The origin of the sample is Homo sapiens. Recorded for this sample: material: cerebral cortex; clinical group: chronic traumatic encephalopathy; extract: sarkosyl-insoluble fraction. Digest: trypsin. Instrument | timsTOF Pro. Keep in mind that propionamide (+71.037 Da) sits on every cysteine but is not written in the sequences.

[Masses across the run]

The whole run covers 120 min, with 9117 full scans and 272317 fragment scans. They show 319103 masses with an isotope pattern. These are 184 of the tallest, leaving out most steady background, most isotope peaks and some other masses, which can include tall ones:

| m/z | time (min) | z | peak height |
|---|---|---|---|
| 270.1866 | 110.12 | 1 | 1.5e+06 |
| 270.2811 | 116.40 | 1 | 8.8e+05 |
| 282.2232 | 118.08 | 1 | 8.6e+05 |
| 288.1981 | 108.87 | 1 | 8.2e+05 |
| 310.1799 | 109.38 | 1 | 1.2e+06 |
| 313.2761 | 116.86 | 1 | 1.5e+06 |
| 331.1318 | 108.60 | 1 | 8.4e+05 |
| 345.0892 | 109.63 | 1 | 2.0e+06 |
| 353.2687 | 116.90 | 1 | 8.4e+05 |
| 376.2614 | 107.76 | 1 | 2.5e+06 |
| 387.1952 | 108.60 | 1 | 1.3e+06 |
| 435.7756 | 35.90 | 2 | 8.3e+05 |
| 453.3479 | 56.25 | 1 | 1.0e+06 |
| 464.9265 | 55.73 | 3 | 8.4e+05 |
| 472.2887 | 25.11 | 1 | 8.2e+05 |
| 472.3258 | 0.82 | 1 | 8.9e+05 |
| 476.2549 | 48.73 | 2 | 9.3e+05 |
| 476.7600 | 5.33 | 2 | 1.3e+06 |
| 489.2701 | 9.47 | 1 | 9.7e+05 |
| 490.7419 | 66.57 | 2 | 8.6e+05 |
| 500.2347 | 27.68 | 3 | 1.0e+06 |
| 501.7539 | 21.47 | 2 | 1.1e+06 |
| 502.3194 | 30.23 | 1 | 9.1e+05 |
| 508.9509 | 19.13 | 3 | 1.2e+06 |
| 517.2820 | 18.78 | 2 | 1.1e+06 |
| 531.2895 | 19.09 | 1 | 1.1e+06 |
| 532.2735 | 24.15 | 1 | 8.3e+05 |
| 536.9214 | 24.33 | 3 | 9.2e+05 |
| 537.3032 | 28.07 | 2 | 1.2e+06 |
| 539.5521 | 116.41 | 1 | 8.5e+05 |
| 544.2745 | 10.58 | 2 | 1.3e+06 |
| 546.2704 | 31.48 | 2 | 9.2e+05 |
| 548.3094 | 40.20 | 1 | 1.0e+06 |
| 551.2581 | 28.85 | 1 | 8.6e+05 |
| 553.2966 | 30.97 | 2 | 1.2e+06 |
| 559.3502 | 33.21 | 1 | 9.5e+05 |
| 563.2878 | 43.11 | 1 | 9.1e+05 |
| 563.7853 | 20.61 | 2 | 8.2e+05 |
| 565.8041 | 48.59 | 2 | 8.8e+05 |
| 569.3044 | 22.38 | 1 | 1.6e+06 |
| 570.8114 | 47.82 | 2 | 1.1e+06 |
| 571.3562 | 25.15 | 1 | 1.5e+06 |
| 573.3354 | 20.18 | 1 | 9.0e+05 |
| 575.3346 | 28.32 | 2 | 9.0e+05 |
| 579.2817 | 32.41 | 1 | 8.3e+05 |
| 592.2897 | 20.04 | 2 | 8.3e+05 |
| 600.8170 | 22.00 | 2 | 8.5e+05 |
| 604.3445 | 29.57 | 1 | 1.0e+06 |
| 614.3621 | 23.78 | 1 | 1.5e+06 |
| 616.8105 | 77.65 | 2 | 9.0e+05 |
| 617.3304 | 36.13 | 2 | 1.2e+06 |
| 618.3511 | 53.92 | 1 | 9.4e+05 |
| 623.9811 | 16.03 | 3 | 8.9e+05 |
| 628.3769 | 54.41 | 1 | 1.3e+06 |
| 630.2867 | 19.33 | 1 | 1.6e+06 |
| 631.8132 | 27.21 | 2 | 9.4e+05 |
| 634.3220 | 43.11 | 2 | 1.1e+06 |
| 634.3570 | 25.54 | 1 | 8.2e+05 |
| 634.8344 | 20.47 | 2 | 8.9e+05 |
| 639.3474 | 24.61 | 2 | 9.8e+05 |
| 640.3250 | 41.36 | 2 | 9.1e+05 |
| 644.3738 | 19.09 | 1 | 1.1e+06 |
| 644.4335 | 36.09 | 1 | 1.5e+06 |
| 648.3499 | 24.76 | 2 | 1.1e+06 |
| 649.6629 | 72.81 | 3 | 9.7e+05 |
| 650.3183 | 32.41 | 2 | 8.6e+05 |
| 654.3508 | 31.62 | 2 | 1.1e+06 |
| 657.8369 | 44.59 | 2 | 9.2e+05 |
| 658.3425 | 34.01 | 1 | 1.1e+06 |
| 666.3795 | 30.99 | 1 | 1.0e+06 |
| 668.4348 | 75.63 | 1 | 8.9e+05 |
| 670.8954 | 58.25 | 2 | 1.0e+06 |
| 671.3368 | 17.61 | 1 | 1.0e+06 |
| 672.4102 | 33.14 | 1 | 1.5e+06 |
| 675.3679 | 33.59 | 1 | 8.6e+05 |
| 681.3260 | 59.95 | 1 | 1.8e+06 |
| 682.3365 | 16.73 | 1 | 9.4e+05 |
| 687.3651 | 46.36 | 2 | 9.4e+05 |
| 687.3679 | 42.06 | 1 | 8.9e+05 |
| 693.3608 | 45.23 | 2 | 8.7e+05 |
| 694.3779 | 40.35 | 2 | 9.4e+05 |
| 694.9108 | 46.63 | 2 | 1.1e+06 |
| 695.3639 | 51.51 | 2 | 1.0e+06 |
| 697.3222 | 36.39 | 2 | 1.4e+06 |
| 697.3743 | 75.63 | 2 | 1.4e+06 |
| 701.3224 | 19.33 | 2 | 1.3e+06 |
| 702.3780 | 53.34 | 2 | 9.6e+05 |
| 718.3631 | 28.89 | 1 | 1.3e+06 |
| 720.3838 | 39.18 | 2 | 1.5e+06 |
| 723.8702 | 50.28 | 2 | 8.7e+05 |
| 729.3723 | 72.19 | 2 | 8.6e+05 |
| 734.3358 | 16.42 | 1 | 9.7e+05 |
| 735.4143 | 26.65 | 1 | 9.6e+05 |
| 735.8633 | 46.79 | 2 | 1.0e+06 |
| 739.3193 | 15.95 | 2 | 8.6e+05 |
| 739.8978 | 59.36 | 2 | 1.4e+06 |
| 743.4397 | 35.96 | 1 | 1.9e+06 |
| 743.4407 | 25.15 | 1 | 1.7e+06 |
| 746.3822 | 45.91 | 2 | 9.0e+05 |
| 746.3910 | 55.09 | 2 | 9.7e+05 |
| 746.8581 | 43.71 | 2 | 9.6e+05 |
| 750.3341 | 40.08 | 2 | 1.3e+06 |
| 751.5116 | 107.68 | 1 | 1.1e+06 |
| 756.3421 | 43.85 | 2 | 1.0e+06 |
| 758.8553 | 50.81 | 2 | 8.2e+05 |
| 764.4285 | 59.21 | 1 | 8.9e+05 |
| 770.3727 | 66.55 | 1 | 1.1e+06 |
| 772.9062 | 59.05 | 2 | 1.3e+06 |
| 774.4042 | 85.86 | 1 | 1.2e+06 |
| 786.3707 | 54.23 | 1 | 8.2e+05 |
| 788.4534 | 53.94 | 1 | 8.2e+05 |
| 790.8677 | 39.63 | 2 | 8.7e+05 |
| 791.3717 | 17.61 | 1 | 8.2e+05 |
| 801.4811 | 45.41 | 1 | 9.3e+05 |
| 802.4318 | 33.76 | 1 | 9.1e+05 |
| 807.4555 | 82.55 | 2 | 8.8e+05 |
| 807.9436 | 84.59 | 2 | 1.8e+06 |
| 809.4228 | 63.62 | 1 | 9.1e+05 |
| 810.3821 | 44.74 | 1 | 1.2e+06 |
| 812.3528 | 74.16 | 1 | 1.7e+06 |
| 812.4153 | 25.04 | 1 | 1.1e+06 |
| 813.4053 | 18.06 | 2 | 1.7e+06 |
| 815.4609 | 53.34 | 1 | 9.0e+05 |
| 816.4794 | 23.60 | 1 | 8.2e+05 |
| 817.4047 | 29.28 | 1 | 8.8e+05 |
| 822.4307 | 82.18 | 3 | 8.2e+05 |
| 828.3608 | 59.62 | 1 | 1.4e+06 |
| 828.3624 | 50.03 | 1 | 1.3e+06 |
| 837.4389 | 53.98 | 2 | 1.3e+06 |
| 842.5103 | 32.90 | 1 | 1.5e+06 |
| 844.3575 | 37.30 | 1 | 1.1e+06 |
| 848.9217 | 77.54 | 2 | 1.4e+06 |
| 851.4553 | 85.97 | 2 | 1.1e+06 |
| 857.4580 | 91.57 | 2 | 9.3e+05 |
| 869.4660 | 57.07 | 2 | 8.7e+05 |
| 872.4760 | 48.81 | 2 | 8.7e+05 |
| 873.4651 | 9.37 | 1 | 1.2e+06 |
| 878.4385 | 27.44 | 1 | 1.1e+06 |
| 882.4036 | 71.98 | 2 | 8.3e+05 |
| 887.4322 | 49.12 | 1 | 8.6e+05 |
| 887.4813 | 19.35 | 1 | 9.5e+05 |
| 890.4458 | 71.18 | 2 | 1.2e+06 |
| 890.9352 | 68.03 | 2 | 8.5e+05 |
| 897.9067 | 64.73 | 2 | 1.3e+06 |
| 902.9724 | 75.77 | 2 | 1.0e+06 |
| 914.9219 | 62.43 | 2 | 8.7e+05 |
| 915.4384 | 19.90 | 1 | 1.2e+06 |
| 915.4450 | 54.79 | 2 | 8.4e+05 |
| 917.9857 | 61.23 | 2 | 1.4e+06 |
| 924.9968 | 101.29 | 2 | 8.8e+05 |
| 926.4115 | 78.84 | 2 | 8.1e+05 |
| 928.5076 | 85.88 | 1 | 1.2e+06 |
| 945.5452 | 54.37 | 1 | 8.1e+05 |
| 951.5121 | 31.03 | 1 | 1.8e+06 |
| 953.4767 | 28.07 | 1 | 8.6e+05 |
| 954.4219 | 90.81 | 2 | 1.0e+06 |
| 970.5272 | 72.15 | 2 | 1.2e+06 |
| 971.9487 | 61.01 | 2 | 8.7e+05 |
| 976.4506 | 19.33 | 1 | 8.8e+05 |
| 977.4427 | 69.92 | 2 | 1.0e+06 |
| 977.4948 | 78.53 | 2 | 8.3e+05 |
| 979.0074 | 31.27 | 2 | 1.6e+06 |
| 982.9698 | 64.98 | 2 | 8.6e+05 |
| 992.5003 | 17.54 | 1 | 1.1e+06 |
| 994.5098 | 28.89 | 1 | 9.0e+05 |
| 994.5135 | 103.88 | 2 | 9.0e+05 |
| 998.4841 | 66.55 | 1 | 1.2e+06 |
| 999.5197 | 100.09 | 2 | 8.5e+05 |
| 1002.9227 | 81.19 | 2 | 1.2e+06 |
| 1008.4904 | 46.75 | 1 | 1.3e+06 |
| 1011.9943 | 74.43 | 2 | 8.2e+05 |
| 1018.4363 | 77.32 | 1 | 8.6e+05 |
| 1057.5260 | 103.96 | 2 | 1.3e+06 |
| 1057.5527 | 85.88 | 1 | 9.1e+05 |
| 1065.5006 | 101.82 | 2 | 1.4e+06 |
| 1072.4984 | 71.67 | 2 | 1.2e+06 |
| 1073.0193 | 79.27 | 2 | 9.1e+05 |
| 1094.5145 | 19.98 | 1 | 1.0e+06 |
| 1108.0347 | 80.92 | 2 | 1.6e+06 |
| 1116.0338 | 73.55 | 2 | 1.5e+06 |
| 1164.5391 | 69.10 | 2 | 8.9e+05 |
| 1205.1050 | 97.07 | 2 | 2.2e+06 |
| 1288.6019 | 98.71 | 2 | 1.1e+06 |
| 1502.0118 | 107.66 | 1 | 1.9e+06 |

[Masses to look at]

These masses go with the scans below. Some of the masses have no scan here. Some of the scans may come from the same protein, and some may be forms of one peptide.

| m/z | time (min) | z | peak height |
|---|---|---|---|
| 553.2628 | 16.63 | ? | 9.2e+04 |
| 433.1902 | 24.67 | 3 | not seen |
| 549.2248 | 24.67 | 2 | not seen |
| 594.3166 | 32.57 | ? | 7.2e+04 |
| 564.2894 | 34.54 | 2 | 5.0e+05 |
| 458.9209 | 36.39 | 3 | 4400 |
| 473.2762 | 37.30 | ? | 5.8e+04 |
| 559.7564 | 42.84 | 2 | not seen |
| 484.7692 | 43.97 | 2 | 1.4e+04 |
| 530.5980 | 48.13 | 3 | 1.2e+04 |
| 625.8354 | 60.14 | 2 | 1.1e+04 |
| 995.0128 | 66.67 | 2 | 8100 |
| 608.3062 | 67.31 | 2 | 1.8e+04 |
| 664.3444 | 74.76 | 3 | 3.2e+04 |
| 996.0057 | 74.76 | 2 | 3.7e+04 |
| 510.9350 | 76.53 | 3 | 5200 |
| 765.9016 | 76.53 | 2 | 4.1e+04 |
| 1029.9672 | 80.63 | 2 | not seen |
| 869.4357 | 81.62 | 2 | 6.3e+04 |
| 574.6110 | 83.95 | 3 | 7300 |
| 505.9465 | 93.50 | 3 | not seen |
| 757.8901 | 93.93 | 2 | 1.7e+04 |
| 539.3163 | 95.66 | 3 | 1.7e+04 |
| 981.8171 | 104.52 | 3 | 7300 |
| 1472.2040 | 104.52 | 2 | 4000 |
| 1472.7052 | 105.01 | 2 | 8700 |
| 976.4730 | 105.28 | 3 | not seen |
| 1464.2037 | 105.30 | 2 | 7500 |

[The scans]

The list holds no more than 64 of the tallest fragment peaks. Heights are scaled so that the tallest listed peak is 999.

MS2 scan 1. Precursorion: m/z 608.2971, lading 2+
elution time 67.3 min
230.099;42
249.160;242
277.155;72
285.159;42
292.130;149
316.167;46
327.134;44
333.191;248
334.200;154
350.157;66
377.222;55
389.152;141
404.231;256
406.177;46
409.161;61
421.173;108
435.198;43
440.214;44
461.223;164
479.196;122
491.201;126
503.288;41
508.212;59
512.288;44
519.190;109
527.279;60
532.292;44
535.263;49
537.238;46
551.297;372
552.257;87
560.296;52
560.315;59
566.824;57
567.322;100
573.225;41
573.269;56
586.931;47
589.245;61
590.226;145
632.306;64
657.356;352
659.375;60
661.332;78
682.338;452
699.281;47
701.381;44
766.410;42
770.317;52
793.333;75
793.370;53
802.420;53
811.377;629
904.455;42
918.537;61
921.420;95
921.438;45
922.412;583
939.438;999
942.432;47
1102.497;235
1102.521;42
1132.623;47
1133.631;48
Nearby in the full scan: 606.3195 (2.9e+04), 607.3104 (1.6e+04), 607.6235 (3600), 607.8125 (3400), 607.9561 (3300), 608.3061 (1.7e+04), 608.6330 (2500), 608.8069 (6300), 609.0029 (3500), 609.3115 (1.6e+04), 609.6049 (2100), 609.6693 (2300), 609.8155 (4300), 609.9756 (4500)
Matched peaks: {"249.16": "a2", "277.16": "b2", "292.13": "int YQ", "316.17": "y2-NH3", "333.19": "y2", "377.22": "a3", "389.15": "int QEM", "404.23": "y3", "421.17": "int YQE", "461.22": "y7-H2O(2+)", "479.20": "int EMFA", "551.30": "y4", "682.34": "y5", "793.37": "y6-H2O", "811.38": "y6", "921.42": "y7-H2O", "922.41": "y7-NH3", "939.44": "y7", "1102.50": "y8"}
Best match: LYQEMFAWK
Confidence: near certain
Also possible: -

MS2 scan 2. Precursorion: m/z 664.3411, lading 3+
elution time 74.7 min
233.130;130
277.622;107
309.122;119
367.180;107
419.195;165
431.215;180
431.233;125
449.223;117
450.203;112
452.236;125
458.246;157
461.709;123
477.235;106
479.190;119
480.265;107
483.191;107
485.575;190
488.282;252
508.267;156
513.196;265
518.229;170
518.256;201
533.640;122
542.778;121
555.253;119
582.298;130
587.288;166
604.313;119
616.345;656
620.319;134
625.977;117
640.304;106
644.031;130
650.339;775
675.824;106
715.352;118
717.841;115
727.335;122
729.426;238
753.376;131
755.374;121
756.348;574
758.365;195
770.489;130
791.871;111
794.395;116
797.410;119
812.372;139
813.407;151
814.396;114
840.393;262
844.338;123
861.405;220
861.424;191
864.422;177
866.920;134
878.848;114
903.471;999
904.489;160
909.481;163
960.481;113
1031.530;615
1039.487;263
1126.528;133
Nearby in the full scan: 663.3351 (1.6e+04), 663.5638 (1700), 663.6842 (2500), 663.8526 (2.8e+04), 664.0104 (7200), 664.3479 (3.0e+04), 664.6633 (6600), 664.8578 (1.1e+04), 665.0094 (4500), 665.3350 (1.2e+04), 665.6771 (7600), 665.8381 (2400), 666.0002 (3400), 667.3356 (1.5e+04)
Matched peaks: {"233.13": "a2", "419.20": "b4", "452.24": "y7(2+)", "488.28": "y4", "587.29": "b6-H2O", "616.35": "y5", "715.35": "b7-H2O", "729.43": "y6", "797.41": "b8-CH4SO", "861.41": "b8", "903.47": "y7", "960.48": "b9", "1031.53": "y8"}
Best match: M(+15.99)LSAVSQQVQCIQEALR
Confidence: near certain
Also possible: -

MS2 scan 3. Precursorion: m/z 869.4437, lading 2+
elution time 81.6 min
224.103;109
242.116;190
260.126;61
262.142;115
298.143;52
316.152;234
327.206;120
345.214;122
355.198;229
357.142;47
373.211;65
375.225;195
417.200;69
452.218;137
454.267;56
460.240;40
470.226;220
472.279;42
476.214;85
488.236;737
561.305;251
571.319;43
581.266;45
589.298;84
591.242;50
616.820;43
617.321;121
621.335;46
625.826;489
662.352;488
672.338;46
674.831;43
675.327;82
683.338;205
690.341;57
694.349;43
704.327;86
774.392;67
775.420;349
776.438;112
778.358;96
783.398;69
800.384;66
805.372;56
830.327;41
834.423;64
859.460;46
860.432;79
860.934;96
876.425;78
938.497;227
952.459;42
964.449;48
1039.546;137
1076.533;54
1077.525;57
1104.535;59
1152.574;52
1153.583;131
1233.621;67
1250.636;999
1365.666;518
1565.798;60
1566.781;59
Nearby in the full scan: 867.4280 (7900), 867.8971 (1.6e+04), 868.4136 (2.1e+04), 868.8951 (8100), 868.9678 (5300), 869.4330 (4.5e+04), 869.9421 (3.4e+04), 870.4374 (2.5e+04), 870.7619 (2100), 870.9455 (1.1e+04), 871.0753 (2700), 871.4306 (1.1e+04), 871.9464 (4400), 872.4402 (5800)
Matched peaks: {"242.12": "b3-H2O", "260.13": "b3", "262.14": "y2", "298.14": "int SID-H2O", "316.15": "int SID", "345.21": "a4", "355.20": "b4-H2O", "373.21": "b4", "375.23": "y3", "417.20": "int TSID", "460.24": "a5", "470.23": "b5-H2O", "476.21": "int PNTY", "488.24": "b5", "561.31": "y4", "589.30": "int PNTYI", "616.82": "y10-H2O(2+)", "617.32": "y10-NH3(2+)", "625.83": "y10(2+)", "662.35": "y5", "674.83": "y11-NH3(2+)", "683.34": "y11(2+)", "774.39": "y13-H2O(2+)", "775.42": "y6", "783.40": "y13(2+)", "800.38": "b8", "860.43": "prec-H2O(2+)", "860.93": "prec-NH3(2+)", "938.50": "y7", "1039.55": "y8", "1076.53": "b10", "1153.58": "y9", "1233.62": "y10-NH3", "1250.64": "y10", "1365.67": "y11", "1565.80": "y13"}
Best match: ATSIDPNTYITWIDK
Confidence: near certain
Also possible: -

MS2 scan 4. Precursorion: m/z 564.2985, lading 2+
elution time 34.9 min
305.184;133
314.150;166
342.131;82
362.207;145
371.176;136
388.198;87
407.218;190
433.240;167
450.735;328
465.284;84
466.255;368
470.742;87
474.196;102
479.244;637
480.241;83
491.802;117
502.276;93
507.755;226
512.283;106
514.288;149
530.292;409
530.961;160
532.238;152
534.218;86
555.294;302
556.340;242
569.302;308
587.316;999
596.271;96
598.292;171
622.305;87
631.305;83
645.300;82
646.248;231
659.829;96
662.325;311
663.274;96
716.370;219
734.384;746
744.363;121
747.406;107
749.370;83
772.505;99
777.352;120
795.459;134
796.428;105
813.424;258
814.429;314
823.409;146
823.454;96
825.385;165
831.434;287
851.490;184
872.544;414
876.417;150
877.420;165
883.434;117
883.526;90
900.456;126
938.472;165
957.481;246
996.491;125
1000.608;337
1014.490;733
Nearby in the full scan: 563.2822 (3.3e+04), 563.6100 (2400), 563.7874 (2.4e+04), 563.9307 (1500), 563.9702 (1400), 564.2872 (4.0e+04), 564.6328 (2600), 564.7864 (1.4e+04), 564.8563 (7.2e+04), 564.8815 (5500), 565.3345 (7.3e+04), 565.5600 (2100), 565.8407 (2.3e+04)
Matched peaks: {"305.18": "y3", "314.15": "int S(-18.01)PF", "362.21": "y4", "407.22": "y9-H2O(2+)", "433.24": "y5", "450.74": "y10(2+)", "479.24": "y11(2+)", "507.76": "y12(2+)", "512.28": "y6-H2O", "530.29": "y6", "555.29": "prec-H2O(2+)", "569.30": "y7-H2O", "587.32": "y7", "598.29": "b7", "716.37": "y8-H2O", "734.38": "y8", "813.42": "y9-H2O", "823.41": "b10", "831.43": "y9", "883.43": "y10-NH3", "900.46": "y10", "957.48": "y11", "996.49": "y12-H2O", "1014.49": "y12"}
Best match: LGGS(-18.01)PFGPAGTGK
Confidence: very likely
Also possible: -

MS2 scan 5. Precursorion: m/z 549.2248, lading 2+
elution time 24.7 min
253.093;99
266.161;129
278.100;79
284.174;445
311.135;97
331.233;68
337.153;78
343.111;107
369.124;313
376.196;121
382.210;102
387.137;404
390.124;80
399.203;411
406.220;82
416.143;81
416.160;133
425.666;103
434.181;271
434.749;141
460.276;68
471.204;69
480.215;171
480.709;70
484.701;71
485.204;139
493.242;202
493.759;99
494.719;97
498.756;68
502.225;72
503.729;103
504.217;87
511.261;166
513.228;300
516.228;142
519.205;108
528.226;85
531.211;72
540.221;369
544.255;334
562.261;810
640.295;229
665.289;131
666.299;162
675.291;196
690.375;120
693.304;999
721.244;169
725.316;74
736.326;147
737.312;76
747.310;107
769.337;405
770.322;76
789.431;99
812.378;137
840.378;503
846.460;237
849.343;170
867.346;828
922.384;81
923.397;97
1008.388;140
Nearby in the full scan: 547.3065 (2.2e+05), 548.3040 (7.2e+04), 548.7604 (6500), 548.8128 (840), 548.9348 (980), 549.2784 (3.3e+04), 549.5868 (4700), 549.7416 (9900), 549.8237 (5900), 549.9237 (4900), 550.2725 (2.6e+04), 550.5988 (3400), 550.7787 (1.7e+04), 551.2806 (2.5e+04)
Matched peaks: {"253.09": "int DH", "266.16": "y2-H2O", "284.17": "y2", "387.14": "b3-H2O", "399.20": "y3", "416.16": "int YDH", "425.67": "y6-NH3(2+)", "434.18": "y6(2+)", "484.70": "y7(2+)", "540.22": "prec-H2O(2+)", "544.26": "y4-H2O", "562.26": "y4", "675.29": "y5-H2O", "693.30": "y5", "849.34": "y6-H2O", "867.35": "y6"}
Best match: ETCMYDHK
Confidence: near certain
Also possible: -

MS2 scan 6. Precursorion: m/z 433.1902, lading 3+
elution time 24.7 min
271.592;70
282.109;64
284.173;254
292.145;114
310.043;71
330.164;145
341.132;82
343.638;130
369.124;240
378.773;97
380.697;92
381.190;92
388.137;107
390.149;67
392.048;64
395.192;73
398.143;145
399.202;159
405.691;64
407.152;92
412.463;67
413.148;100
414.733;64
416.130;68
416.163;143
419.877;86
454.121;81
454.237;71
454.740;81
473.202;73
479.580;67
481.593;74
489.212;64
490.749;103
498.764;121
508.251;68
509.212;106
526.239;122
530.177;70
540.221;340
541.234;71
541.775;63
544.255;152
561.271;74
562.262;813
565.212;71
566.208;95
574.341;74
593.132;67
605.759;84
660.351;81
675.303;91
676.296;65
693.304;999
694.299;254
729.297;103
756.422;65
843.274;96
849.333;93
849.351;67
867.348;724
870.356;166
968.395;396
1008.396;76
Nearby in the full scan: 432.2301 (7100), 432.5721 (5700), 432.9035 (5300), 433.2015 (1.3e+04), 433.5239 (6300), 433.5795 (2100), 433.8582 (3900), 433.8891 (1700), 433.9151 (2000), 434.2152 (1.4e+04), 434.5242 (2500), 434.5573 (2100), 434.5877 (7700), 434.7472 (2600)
Compared with scan 5, this peptide measures about 200.11 Da heavier. Recurring here: that scan's y2, y3, y4, y5 and y6.
Matched peaks: {"284.17": "y2", "330.16": "b3", "381.19": "y3-H2O", "399.20": "y3", "540.22": "y8-H2O(2+)", "544.26": "y4-H2O", "562.26": "y4", "605.76": "y9(2+)", "675.30": "y5-H2O", "693.30": "y5", "849.33": "y6-H2O", "867.35": "y6", "968.40": "y7"}
Best match: SLETCMYDHK
Confidence: near certain
Also possible: -

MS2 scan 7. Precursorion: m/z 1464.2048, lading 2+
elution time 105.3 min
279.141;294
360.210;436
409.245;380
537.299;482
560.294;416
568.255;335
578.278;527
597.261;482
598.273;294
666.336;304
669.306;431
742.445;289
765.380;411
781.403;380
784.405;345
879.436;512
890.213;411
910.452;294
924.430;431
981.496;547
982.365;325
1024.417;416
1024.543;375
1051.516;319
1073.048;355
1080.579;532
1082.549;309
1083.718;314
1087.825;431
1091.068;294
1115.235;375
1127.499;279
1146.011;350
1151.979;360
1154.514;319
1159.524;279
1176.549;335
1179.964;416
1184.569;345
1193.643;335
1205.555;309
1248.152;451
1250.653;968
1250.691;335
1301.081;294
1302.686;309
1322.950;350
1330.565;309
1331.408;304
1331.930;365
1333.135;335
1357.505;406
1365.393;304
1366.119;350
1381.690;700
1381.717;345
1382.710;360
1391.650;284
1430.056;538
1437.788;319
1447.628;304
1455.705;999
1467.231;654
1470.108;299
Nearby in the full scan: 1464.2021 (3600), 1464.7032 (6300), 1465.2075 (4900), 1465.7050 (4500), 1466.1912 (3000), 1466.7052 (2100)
Matched peaks: {"409.25": "y3", "537.30": "y4", "597.26": "b6", "666.34": "y5", "781.40": "b8", "981.50": "y8", "1193.64": "y10", "1250.65": "y11", "1381.72": "y12", "1382.71": "y12 M+1", "1447.63": "b14", "1455.71": "prec-NH3(2+)"}
Best match: MPDGPVALEESYSAVMGIVSEVEQYVK
Confidence: very likely
Also possible: -

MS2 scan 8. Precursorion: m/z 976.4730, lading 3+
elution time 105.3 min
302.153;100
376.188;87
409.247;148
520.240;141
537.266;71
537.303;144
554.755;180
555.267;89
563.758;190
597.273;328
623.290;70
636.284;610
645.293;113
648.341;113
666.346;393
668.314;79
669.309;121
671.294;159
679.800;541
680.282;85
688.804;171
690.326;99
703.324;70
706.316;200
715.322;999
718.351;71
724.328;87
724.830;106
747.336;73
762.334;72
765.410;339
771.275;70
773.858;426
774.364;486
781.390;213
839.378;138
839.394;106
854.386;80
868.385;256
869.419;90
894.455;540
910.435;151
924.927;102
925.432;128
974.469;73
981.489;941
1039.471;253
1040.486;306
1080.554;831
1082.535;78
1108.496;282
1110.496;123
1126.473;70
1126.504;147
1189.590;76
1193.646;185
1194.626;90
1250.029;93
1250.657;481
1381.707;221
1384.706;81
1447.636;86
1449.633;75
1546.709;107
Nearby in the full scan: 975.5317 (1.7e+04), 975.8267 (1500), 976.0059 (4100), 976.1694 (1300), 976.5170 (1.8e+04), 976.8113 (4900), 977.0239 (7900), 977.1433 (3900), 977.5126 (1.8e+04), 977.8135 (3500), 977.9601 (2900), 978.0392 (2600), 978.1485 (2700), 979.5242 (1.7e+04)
The same neutral mass as scan 7, in a different charge state and at about the same time. Recurring here: that scan's b14, y3, y4, y5, y8, y10, y11 and y12.
Matched peaks: {"302.15": "int AVM", "409.25": "y3", "520.24": "int VEQY", "537.27": "int PDGPVA", "537.30": "y4", "597.27": "b6", "648.34": "y5-H2O", "666.35": "y5", "668.31": "b7", "765.41": "y6", "781.39": "b8", "894.46": "y7", "910.44": "b9", "981.49": "y8", "1039.47": "b10", "1080.55": "y9", "1108.50": "b11-H2O", "1126.50": "b11", "1193.65": "y10", "1250.66": "y11", "1381.71": "y12", "1447.64": "b14", "1546.71": "b15"}
Best match: MPDGPVALEESYSAVMGIVSEVEQYVK
Confidence: near certain
Also possible: -

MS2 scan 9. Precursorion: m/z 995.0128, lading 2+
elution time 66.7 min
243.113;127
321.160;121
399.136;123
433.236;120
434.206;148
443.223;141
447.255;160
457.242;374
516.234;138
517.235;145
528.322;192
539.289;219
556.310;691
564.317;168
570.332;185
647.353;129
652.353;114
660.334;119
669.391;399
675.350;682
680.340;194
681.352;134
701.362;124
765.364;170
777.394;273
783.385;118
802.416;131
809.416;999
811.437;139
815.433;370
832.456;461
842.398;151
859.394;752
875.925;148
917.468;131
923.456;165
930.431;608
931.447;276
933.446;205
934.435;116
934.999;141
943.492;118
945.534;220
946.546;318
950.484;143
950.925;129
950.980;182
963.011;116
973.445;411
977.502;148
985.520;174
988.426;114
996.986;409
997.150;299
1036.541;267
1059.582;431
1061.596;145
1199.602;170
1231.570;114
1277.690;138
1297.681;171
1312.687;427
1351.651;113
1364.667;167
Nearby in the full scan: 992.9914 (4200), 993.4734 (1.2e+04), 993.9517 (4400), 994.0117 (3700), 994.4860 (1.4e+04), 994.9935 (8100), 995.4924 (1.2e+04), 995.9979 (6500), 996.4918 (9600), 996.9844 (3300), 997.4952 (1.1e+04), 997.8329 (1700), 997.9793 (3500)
Matched peaks: {"443.22": "int TNQV", "457.24": "b4", "539.29": "b5-NH3", "556.31": "b5", "669.39": "b6", "815.43": "b7-NH3", "832.46": "b7", "930.43": "y7", "945.53": "b8", "1059.58": "b9"}
Best match: ITNQVIYLNP(+15.99)PIEECR
Confidence: long shot
Also possible: ITNQVIYLNPP(+15.99)IEECR - long shot
The fragments leave the site open.

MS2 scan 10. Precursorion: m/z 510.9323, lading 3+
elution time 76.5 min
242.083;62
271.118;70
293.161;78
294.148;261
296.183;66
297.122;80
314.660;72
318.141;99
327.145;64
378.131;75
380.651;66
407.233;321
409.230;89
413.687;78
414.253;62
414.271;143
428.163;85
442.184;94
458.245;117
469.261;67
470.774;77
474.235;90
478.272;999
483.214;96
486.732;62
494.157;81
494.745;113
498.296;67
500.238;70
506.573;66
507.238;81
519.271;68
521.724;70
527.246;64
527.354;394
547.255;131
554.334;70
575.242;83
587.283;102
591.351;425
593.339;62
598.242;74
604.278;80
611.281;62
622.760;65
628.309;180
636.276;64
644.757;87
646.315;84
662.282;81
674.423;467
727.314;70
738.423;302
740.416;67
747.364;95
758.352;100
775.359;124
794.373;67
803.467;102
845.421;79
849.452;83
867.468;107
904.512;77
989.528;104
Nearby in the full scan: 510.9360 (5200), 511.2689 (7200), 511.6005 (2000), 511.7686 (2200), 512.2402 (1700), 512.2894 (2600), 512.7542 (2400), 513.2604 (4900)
Matched peaks: {"294.15": "y2", "296.18": "y5(2+)", "407.23": "y3", "414.27": "y4-CH4SO", "458.25": "b4-H2O", "478.27": "y4", "519.27": "y9-H2O(2+)", "527.35": "y5-CH4SO", "591.35": "y5", "646.32": "b6-H2O", "674.42": "y6-CH4SO", "738.42": "y6", "775.36": "b7-H2O", "803.47": "y7-CH4SO", "849.45": "y7-H2O", "867.47": "y7", "904.51": "y8-CH4SO"}
Best match: FQSISTEFLALM(+15.99)K
Confidence: near certain
Also possible: -

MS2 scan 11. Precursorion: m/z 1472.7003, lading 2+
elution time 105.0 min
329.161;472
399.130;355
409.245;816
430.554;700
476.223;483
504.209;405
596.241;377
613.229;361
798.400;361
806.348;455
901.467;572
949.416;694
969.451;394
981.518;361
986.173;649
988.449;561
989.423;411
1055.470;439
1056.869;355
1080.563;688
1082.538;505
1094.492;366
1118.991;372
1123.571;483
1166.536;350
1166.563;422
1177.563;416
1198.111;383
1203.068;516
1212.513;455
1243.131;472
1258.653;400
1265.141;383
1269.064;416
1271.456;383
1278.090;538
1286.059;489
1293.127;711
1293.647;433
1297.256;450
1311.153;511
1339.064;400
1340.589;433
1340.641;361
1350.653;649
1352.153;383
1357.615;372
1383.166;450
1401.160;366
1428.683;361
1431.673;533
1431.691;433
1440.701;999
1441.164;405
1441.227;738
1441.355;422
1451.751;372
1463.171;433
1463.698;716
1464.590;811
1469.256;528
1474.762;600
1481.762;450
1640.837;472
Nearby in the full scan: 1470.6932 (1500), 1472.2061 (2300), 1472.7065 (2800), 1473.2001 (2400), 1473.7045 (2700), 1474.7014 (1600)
Matched peaks: nothing assigned
Best match: none found

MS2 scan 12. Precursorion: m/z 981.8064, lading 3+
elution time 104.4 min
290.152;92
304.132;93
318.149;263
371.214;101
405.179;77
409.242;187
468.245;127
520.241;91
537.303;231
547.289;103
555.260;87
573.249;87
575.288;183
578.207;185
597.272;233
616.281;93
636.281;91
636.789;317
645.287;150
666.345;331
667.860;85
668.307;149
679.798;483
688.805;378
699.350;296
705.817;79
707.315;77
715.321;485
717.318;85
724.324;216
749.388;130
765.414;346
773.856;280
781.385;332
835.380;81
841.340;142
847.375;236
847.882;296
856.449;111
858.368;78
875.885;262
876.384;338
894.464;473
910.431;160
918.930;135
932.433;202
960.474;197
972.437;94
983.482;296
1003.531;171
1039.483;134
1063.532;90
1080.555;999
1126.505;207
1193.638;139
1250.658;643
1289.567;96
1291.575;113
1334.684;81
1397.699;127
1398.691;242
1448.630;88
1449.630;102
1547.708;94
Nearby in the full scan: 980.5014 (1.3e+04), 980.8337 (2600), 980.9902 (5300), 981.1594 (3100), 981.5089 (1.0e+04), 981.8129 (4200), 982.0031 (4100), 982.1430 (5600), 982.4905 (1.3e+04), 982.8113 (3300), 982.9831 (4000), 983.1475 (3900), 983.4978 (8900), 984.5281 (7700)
Against scan 8, the neutral mass is about 16.00 Da heavier. The peaks in common include that scan's y3, y4, y5, y6, y7, y9, y10 and y11. Shifted by that mass: scan 8's y12 to 1397.70.
Matched peaks: {"304.13": "int VM(+15.99)G", "318.15": "int AVM(+15.99)", "405.18": "int SAVM(+15.99)", "409.24": "y3", "520.24": "int VEQY", "537.30": "y4", "597.27": "b6", "666.35": "y5", "668.31": "b7", "699.35": "y12(2+)", "765.41": "y6", "781.39": "b8", "894.46": "y7", "910.43": "b9", "960.47": "prec-CH4SO(3+)", "1039.48": "b10", "1063.53": "y9-NH3", "1080.56": "y9", "1126.51": "b11", "1193.64": "y10", "1250.66": "y11", "1289.57": "b12", "1397.70": "y12"}
Best match: MPDGPVALEESYSAVM(+15.99)GIVSEVEQYVK
Confidence: very likely
Also possible: -

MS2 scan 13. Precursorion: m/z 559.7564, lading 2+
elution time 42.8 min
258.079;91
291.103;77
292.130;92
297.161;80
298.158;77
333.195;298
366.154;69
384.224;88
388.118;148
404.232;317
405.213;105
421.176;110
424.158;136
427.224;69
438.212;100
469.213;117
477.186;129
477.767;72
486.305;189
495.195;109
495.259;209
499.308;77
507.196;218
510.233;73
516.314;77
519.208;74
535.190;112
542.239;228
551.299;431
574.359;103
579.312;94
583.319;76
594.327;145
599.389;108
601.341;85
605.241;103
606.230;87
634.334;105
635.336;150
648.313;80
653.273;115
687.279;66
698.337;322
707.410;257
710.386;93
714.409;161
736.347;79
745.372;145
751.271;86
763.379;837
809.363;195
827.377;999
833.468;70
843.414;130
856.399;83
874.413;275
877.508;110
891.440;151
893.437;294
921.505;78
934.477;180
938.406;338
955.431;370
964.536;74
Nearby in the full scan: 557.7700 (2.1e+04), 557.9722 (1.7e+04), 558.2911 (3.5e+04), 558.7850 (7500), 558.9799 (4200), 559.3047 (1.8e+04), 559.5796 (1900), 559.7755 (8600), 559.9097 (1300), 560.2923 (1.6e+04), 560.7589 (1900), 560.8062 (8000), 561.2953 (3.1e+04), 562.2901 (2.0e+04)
Compared with scan 1, the neutral mass is about 97.08 Da lighter. Shared peaks include that scan's y2, y3 and y4.
Matched peaks: {"292.13": "b2", "333.20": "y2", "404.23": "y3", "421.18": "b3", "424.16": "int EM(+15.99)F", "469.21": "y7-H2O(2+)", "495.20": "int EM(+15.99)FA", "551.30": "y4", "634.33": "y5-CH4SO", "698.34": "y5", "763.38": "y6-CH4SO", "809.36": "y6-H2O", "827.38": "y6", "891.44": "y7-CH4SO", "938.41": "y7-NH3", "955.43": "y7"}
Best match: YQEM(+15.99)FAWK
Confidence: near certain
Also possible: -

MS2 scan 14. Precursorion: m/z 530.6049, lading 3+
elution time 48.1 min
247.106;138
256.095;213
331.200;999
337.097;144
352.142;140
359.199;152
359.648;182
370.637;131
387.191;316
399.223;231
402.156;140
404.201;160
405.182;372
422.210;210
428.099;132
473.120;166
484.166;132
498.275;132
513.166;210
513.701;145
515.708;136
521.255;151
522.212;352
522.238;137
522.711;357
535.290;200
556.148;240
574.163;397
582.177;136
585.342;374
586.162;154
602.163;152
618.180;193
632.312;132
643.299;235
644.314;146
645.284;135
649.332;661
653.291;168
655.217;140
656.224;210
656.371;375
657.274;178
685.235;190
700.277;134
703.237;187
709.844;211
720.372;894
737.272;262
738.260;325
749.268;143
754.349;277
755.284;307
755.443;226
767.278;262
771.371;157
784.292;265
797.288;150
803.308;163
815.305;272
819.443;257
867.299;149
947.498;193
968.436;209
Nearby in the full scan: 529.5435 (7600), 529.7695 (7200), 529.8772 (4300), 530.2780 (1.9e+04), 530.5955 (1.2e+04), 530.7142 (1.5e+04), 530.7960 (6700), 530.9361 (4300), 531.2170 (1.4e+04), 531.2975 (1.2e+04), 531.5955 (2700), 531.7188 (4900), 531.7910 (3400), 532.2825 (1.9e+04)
Matched peaks: {"256.10": "b3-H2O", "387.19": "b4", "405.18": "y3-NH3", "422.21": "y3", "535.29": "y4", "632.31": "y5-NH3", "643.30": "b6", "649.33": "y5", "656.37": "y6-CH4SO", "720.37": "y6", "754.35": "b7-NH3", "755.44": "y7-CH4SO", "771.37": "b7", "819.44": "y7", "947.50": "y8"}
Best match: DSAIQQQVANLQM(+15.99)K
Confidence: near certain
Also possible: -

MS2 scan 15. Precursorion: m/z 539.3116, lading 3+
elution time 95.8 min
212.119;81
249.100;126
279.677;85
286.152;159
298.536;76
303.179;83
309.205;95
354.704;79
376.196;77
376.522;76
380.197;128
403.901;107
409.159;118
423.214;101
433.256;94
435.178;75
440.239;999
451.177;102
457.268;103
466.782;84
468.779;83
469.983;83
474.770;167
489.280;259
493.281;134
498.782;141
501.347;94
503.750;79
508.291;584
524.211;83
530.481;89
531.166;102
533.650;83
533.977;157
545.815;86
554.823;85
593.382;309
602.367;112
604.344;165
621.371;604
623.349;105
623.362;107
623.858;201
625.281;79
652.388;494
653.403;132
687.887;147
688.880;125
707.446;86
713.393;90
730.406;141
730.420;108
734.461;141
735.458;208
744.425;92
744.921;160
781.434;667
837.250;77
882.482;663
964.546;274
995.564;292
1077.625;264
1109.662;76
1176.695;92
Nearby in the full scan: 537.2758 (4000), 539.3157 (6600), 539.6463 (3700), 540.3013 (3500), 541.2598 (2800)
Matched peaks: {"286.15": "y2-NH3", "303.18": "y2", "423.21": "y3-NH3", "440.24": "y3", "457.27": "int LITE", "489.28": "y8-H2O(2+)", "493.28": "int LEHL", "508.29": "b4", "545.82": "y9-H2O(2+)", "554.82": "y9(2+)", "593.38": "a5", "604.34": "b5-NH3", "621.37": "b5", "623.36": "y10(2+)", "652.39": "y5", "687.89": "y11(2+)", "734.46": "b6", "744.43": "y12(2+)", "744.92": "y12(2+) M+1", "781.43": "y6", "882.48": "y7", "964.55": "b8", "995.56": "y8", "1077.63": "b9", "1176.70": "b10"}
Best match: KLEHLITELVHQR
Confidence: near certain
Also possible: -

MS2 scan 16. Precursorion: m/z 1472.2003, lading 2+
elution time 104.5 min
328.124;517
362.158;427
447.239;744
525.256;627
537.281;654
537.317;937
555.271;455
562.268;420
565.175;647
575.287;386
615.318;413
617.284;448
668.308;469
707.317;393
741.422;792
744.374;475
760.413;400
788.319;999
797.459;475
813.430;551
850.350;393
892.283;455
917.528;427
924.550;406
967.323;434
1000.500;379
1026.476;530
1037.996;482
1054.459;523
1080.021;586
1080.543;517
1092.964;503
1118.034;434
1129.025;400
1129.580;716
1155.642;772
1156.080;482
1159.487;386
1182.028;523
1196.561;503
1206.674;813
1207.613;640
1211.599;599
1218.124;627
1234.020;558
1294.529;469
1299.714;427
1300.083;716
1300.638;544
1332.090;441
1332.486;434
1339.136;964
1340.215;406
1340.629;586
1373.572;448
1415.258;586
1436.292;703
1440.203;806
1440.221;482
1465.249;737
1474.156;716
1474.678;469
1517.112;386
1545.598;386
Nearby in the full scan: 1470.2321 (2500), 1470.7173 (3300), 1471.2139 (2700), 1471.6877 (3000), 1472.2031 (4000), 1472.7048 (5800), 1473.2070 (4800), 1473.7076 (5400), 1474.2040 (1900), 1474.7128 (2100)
Matched peaks: {"668.31": "b7", "1080.54": "y9", "1300.64": "y24(2+)", "1440.20": "prec-CH4SO(2+)"}
Best match: MPDGPVALEESYSAVM(+15.99)GIVSEVEQYVK
Confidence: toss-up
Also possible: SYRVSSGHRVGNFSSCSAM(+15.99)TPQNLNR at M+1 - long shot
More than one sequence is compatible with the scan.

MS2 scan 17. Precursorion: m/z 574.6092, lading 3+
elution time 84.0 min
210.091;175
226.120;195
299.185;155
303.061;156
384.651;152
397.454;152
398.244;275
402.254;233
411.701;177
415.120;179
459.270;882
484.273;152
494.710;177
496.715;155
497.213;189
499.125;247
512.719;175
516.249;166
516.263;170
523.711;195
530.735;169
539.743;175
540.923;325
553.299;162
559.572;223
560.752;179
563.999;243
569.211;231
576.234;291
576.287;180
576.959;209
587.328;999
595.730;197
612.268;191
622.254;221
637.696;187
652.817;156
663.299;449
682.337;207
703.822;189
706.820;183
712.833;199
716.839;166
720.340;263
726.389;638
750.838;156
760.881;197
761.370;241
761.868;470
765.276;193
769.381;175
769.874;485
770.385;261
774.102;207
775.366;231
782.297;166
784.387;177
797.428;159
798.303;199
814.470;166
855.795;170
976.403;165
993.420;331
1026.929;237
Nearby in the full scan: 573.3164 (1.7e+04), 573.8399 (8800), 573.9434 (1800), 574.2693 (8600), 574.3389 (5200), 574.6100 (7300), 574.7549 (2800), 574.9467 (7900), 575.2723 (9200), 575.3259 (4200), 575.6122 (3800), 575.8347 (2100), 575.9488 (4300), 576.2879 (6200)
Matched peaks: {"459.27": "y4", "587.33": "y5", "663.30": "y11(2+)", "703.82": "y12-H2O(2+)", "712.83": "y12(2+)", "769.38": "y13(2+)", "797.43": "y7-NH3"}
Best match: SPLVMDVLNIQGVQR + an iron(III) ion in place of three protons (+52.911 Da) (site open)
Confidence: toss-up
Also possible: -

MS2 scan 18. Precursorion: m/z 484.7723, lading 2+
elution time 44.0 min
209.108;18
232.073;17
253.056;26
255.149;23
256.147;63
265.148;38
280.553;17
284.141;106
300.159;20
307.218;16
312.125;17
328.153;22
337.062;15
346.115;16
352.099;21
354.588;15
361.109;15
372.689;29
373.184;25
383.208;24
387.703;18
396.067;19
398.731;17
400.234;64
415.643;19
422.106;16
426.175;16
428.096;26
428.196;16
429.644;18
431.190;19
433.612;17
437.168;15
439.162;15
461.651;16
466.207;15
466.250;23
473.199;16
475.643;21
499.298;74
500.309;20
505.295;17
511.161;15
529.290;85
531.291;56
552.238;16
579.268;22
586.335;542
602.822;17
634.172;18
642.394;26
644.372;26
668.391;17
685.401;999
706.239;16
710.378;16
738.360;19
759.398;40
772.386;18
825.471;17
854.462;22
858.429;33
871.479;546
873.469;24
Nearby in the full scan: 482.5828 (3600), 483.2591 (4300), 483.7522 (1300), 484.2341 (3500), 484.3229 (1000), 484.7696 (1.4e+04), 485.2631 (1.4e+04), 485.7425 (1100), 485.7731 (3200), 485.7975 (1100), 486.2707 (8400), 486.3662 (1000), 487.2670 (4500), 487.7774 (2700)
Matched peaks: {"255.15": "y2-NH3", "256.15": "a2", "284.14": "b2", "383.21": "b3", "400.23": "y3", "499.30": "y4", "586.34": "y5", "685.40": "y6", "854.46": "y7-NH3", "871.48": "y7"}
Best match: PWVSVQPR
Confidence: near certain
Also possible: -

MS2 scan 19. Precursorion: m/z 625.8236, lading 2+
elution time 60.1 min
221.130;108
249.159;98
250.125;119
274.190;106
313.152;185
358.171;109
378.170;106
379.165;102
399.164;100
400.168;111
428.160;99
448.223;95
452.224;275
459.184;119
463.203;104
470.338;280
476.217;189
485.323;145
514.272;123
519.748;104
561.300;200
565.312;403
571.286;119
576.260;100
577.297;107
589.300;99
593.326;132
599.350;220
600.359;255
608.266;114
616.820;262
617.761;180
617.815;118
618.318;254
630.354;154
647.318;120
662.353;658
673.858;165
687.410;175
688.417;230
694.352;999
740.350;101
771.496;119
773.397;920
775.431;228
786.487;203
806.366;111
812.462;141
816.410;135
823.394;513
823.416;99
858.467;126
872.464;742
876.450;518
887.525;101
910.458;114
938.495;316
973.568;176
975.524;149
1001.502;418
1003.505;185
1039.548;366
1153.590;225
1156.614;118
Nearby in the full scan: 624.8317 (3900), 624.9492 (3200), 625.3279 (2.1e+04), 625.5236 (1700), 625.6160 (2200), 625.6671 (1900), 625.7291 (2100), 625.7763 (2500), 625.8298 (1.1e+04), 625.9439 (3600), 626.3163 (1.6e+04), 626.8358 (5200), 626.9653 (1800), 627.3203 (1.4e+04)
Compared with scan 3, the neutral mass is about 487.24 Da lighter. The peaks in common include that scan's y4, y5, y6, y7, y8 and y9. Shifted by that mass: that scan's b8 to 313.15 (b3 here), b10 to 589.30 (b5 here).
Matched peaks: {"313.15": "b3", "379.17": "int NTY", "448.22": "a4", "459.18": "b4-NH3", "476.22": "b4", "561.30": "y4", "571.29": "b5-H2O", "577.30": "y9(2+)", "589.30": "b5", "616.82": "prec-H2O(2+)", "662.35": "y5", "775.43": "y6", "938.50": "y7", "1039.55": "y8", "1153.59": "y9"}
Best match: PNTYITWIDK
Confidence: near certain
Also possible: -

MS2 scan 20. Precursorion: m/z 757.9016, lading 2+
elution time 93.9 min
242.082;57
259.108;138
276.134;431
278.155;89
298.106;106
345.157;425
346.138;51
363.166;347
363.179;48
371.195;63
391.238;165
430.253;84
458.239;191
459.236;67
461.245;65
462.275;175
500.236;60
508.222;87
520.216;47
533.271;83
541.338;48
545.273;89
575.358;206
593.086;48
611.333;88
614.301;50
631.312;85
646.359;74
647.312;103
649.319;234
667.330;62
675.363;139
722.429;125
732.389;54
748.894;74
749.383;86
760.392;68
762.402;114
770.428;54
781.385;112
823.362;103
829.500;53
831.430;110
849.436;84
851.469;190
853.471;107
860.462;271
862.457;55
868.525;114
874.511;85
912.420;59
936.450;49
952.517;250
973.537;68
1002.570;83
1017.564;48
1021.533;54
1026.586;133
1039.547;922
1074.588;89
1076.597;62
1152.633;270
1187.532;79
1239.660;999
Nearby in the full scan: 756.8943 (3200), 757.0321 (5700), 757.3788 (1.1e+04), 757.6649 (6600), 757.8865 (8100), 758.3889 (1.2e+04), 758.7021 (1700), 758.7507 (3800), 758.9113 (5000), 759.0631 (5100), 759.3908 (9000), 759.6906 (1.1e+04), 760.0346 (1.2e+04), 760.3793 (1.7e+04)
Against scan 10, this peptide measures about 15.99 Da lighter. Moved by the same mass: that scan's y2 to 278.16, y3 to 391.24, y4 to 462.28, y5 to 575.36, y6 to 722.43.
Matched peaks: {"259.11": "b2-NH3", "276.13": "b2", "278.16": "y2", "345.16": "b3-H2O", "346.14": "b3-NH3", "363.17": "b3", "391.24": "y3", "458.24": "b4-H2O", "462.28": "y4", "545.27": "b5-H2O", "575.36": "y5", "611.33": "y11-H2O(2+)", "675.36": "y12-H2O(2+)", "722.43": "y6", "748.89": "prec-H2O(2+)", "749.38": "prec-NH3(2+)", "851.47": "y7", "952.52": "y8", "1021.53": "y9-H2O", "1039.55": "y9", "1152.63": "y10", "1239.66": "y11"}
Best match: FQSISTEFLALMK
Confidence: near certain
Also possible: -

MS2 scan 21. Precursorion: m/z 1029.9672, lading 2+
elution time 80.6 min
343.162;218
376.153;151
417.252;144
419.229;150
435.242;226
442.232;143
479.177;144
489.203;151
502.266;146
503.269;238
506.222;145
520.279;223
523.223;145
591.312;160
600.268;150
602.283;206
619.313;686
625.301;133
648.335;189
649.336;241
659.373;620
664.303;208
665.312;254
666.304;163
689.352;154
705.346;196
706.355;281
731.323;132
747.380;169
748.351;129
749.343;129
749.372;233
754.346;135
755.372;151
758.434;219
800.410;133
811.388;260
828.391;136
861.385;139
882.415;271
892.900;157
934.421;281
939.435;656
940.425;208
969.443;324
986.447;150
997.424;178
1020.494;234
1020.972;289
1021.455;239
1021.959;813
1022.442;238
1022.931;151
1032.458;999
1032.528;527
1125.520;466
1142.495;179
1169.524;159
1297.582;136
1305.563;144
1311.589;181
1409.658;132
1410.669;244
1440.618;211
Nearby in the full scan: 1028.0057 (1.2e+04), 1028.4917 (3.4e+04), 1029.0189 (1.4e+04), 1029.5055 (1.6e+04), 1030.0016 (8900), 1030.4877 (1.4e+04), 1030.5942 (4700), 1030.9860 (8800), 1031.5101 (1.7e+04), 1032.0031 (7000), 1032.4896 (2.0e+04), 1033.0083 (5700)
Matched peaks: {"343.16": "int IDN", "376.15": "int DIM(+15.99)", "435.24": "y3", "489.20": "b4-NH3", "506.22": "b4", "591.31": "a5", "602.28": "b5-NH3", "619.31": "b5", "664.30": "y5", "731.32": "b6-NH3", "747.38": "y6-CH4SO", "748.35": "b6", "811.39": "y6", "882.42": "y7", "934.42": "b8", "939.44": "y8", "1020.97": "prec-H2O(2+)", "1021.46": "prec-NH3(2+)", "1125.52": "y9", "1311.59": "y11", "1440.62": "y12"}
Best match: YIDNIEGEWGAFNDIM(+15.99)R
Confidence: near certain
Also possible: -

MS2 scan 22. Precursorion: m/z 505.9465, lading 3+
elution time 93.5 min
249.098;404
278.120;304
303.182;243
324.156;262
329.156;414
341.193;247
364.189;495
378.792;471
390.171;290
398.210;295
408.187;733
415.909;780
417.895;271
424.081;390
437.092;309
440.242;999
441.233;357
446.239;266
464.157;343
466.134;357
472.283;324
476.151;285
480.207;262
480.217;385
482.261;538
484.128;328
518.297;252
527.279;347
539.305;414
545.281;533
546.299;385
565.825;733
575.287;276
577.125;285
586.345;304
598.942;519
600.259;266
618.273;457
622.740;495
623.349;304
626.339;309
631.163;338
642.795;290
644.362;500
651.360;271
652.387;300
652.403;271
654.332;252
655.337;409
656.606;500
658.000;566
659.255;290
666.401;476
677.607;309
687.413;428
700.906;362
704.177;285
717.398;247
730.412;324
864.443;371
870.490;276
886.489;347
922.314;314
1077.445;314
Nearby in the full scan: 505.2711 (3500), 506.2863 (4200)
Relative to scan 15, this peptide measures about 100.10 Da lighter. The peaks in common include that scan's y2, y3, y5 and y10(2+). Moved by the same mass: scan 15's b4 to 408.19 (b3 here), b8 to 864.44 (b7 here).
Matched peaks: {"303.18": "y2", "390.17": "b3-H2O", "408.19": "b3", "415.91": "y10(3+)", "440.24": "y3", "539.31": "y4", "623.35": "y10(2+)", "652.39": "y5", "717.40": "b6-H2O", "864.44": "b7"}
Best match: (+27.99)-LEHLITELVHQR
Confidence: likely
Also possible: -

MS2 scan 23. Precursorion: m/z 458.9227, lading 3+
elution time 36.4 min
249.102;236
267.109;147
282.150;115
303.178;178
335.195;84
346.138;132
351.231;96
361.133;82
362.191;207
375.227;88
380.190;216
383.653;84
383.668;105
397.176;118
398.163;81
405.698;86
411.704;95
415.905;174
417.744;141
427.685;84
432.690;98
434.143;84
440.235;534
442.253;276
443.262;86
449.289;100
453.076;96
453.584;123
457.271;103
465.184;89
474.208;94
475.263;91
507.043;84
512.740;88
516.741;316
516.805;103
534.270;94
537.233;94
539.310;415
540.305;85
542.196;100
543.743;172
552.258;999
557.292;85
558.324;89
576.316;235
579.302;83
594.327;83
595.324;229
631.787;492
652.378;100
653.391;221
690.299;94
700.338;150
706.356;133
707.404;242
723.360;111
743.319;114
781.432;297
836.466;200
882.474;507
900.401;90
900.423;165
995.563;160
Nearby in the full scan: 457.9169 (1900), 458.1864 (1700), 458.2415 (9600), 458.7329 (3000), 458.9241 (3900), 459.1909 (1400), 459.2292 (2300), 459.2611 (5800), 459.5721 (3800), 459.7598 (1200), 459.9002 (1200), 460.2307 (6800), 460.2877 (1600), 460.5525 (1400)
Relative to scan 15, the neutral mass is about 241.17 Da lighter. Shared peaks include scan 15's y2, y3, y5, y6, y7 and y8. Moved by the same mass: scan 15's b9 to 836.47 (b7 here).
Matched peaks: {"249.10": "b2-H2O", "267.11": "b2", "303.18": "y2", "362.19": "b6(2+)", "380.19": "b3", "415.91": "y10(3+)", "440.24": "y3", "475.26": "b4-H2O", "539.31": "y4", "576.32": "b5-H2O", "594.33": "b5", "652.38": "y5", "723.36": "b6", "781.43": "y6", "836.47": "b7", "882.47": "y7", "995.56": "y8"}
Best match: EHLITELVHQR
Confidence: near certain
Also possible: -

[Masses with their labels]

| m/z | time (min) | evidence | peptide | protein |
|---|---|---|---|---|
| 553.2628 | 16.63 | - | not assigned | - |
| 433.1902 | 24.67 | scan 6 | SLETCMYDHK | DYNC1H1 |
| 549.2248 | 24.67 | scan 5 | ETCMYDHK | DYNC1H1 |
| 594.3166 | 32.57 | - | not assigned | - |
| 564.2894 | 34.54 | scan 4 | LGGS(-18.01)PFGPAGTGK | DYNC1H1 |
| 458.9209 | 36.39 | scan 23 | EHLITELVHQR | DYNC1H1 |
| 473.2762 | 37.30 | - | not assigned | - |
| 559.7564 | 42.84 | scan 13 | YQEM(+15.99)FAWK | DYNC1H1 |
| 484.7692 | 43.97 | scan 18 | PWVSVQPR | DYNC1H1 |
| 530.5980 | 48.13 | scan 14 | DSAIQQQVANLQM(+15.99)K | DYNC1H1 |
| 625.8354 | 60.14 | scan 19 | PNTYITWIDK | DYNC1H1 |
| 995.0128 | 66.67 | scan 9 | ITNQVIYLNP(+15.99)PIEECR (only a guess) | DYNC1H1, if the peptide is right |
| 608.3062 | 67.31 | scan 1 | LYQEMFAWK | DYNC1H1 |
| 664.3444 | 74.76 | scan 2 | M(+15.99)LSAVSQQVQCIQEALR | DYNC1H1 |
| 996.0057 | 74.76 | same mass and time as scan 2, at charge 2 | M(+15.99)LSAVSQQVQCIQEALR | DYNC1H1 |
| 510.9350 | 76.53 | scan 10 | FQSISTEFLALM(+15.99)K | DYNC1H1 |
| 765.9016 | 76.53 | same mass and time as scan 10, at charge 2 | FQSISTEFLALM(+15.99)K | DYNC1H1 |
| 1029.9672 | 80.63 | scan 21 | YIDNIEGEWGAFNDIM(+15.99)R | DYNC1H1 |
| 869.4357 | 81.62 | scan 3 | ATSIDPNTYITWIDK | DYNC1H1 |
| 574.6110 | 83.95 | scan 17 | SPLVMDVLNIQGVQR plus an iron(III) ion in place of three protons (+52.911 Da), site not determined (only a guess) | DYNC1H1, if the peptide is right |
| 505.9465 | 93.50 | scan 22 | (+27.99)-LEHLITELVHQR (uncertain) | DYNC1H1, if the peptide is right |
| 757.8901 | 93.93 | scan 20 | FQSISTEFLALMK | DYNC1H1 |
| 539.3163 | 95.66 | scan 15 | KLEHLITELVHQR | DYNC1H1 |
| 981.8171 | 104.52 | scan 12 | MPDGPVALEESYSAVM(+15.99)GIVSEVEQYVK | DYNC1H1 |
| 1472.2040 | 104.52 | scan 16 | MPDGPVALEESYSAVM(+15.99)GIVSEVEQYVK (uncertain) | DYNC1H1, if the peptide is right |
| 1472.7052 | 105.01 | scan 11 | not assigned | - |
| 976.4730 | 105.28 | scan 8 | MPDGPVALEESYSAVMGIVSEVEQYVK | DYNC1H1 |
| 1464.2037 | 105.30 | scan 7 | MPDGPVALEESYSAVMGIVSEVEQYVK | DYNC1H1 |

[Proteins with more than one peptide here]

- Scans 1, 2, 3, 4, 5, 6, 7, 8, 10, 12, 13, 14, 15, 18, 19, 20, 21 and 23: 15 peptides of Cytoplasmic dynein 1 heavy chain 1 (DYNC1H1, Q14204). These scans cover residues 863-872, 982-990, 1026-1052, 1210-1226, 1229-1242, 1350-1357, 1568-1580, 1730-1744, 1807-1819, 1900-1912 and 1967-1983 of its 4646 residues. Scans 9, 16, 17 and 22 may belong here too.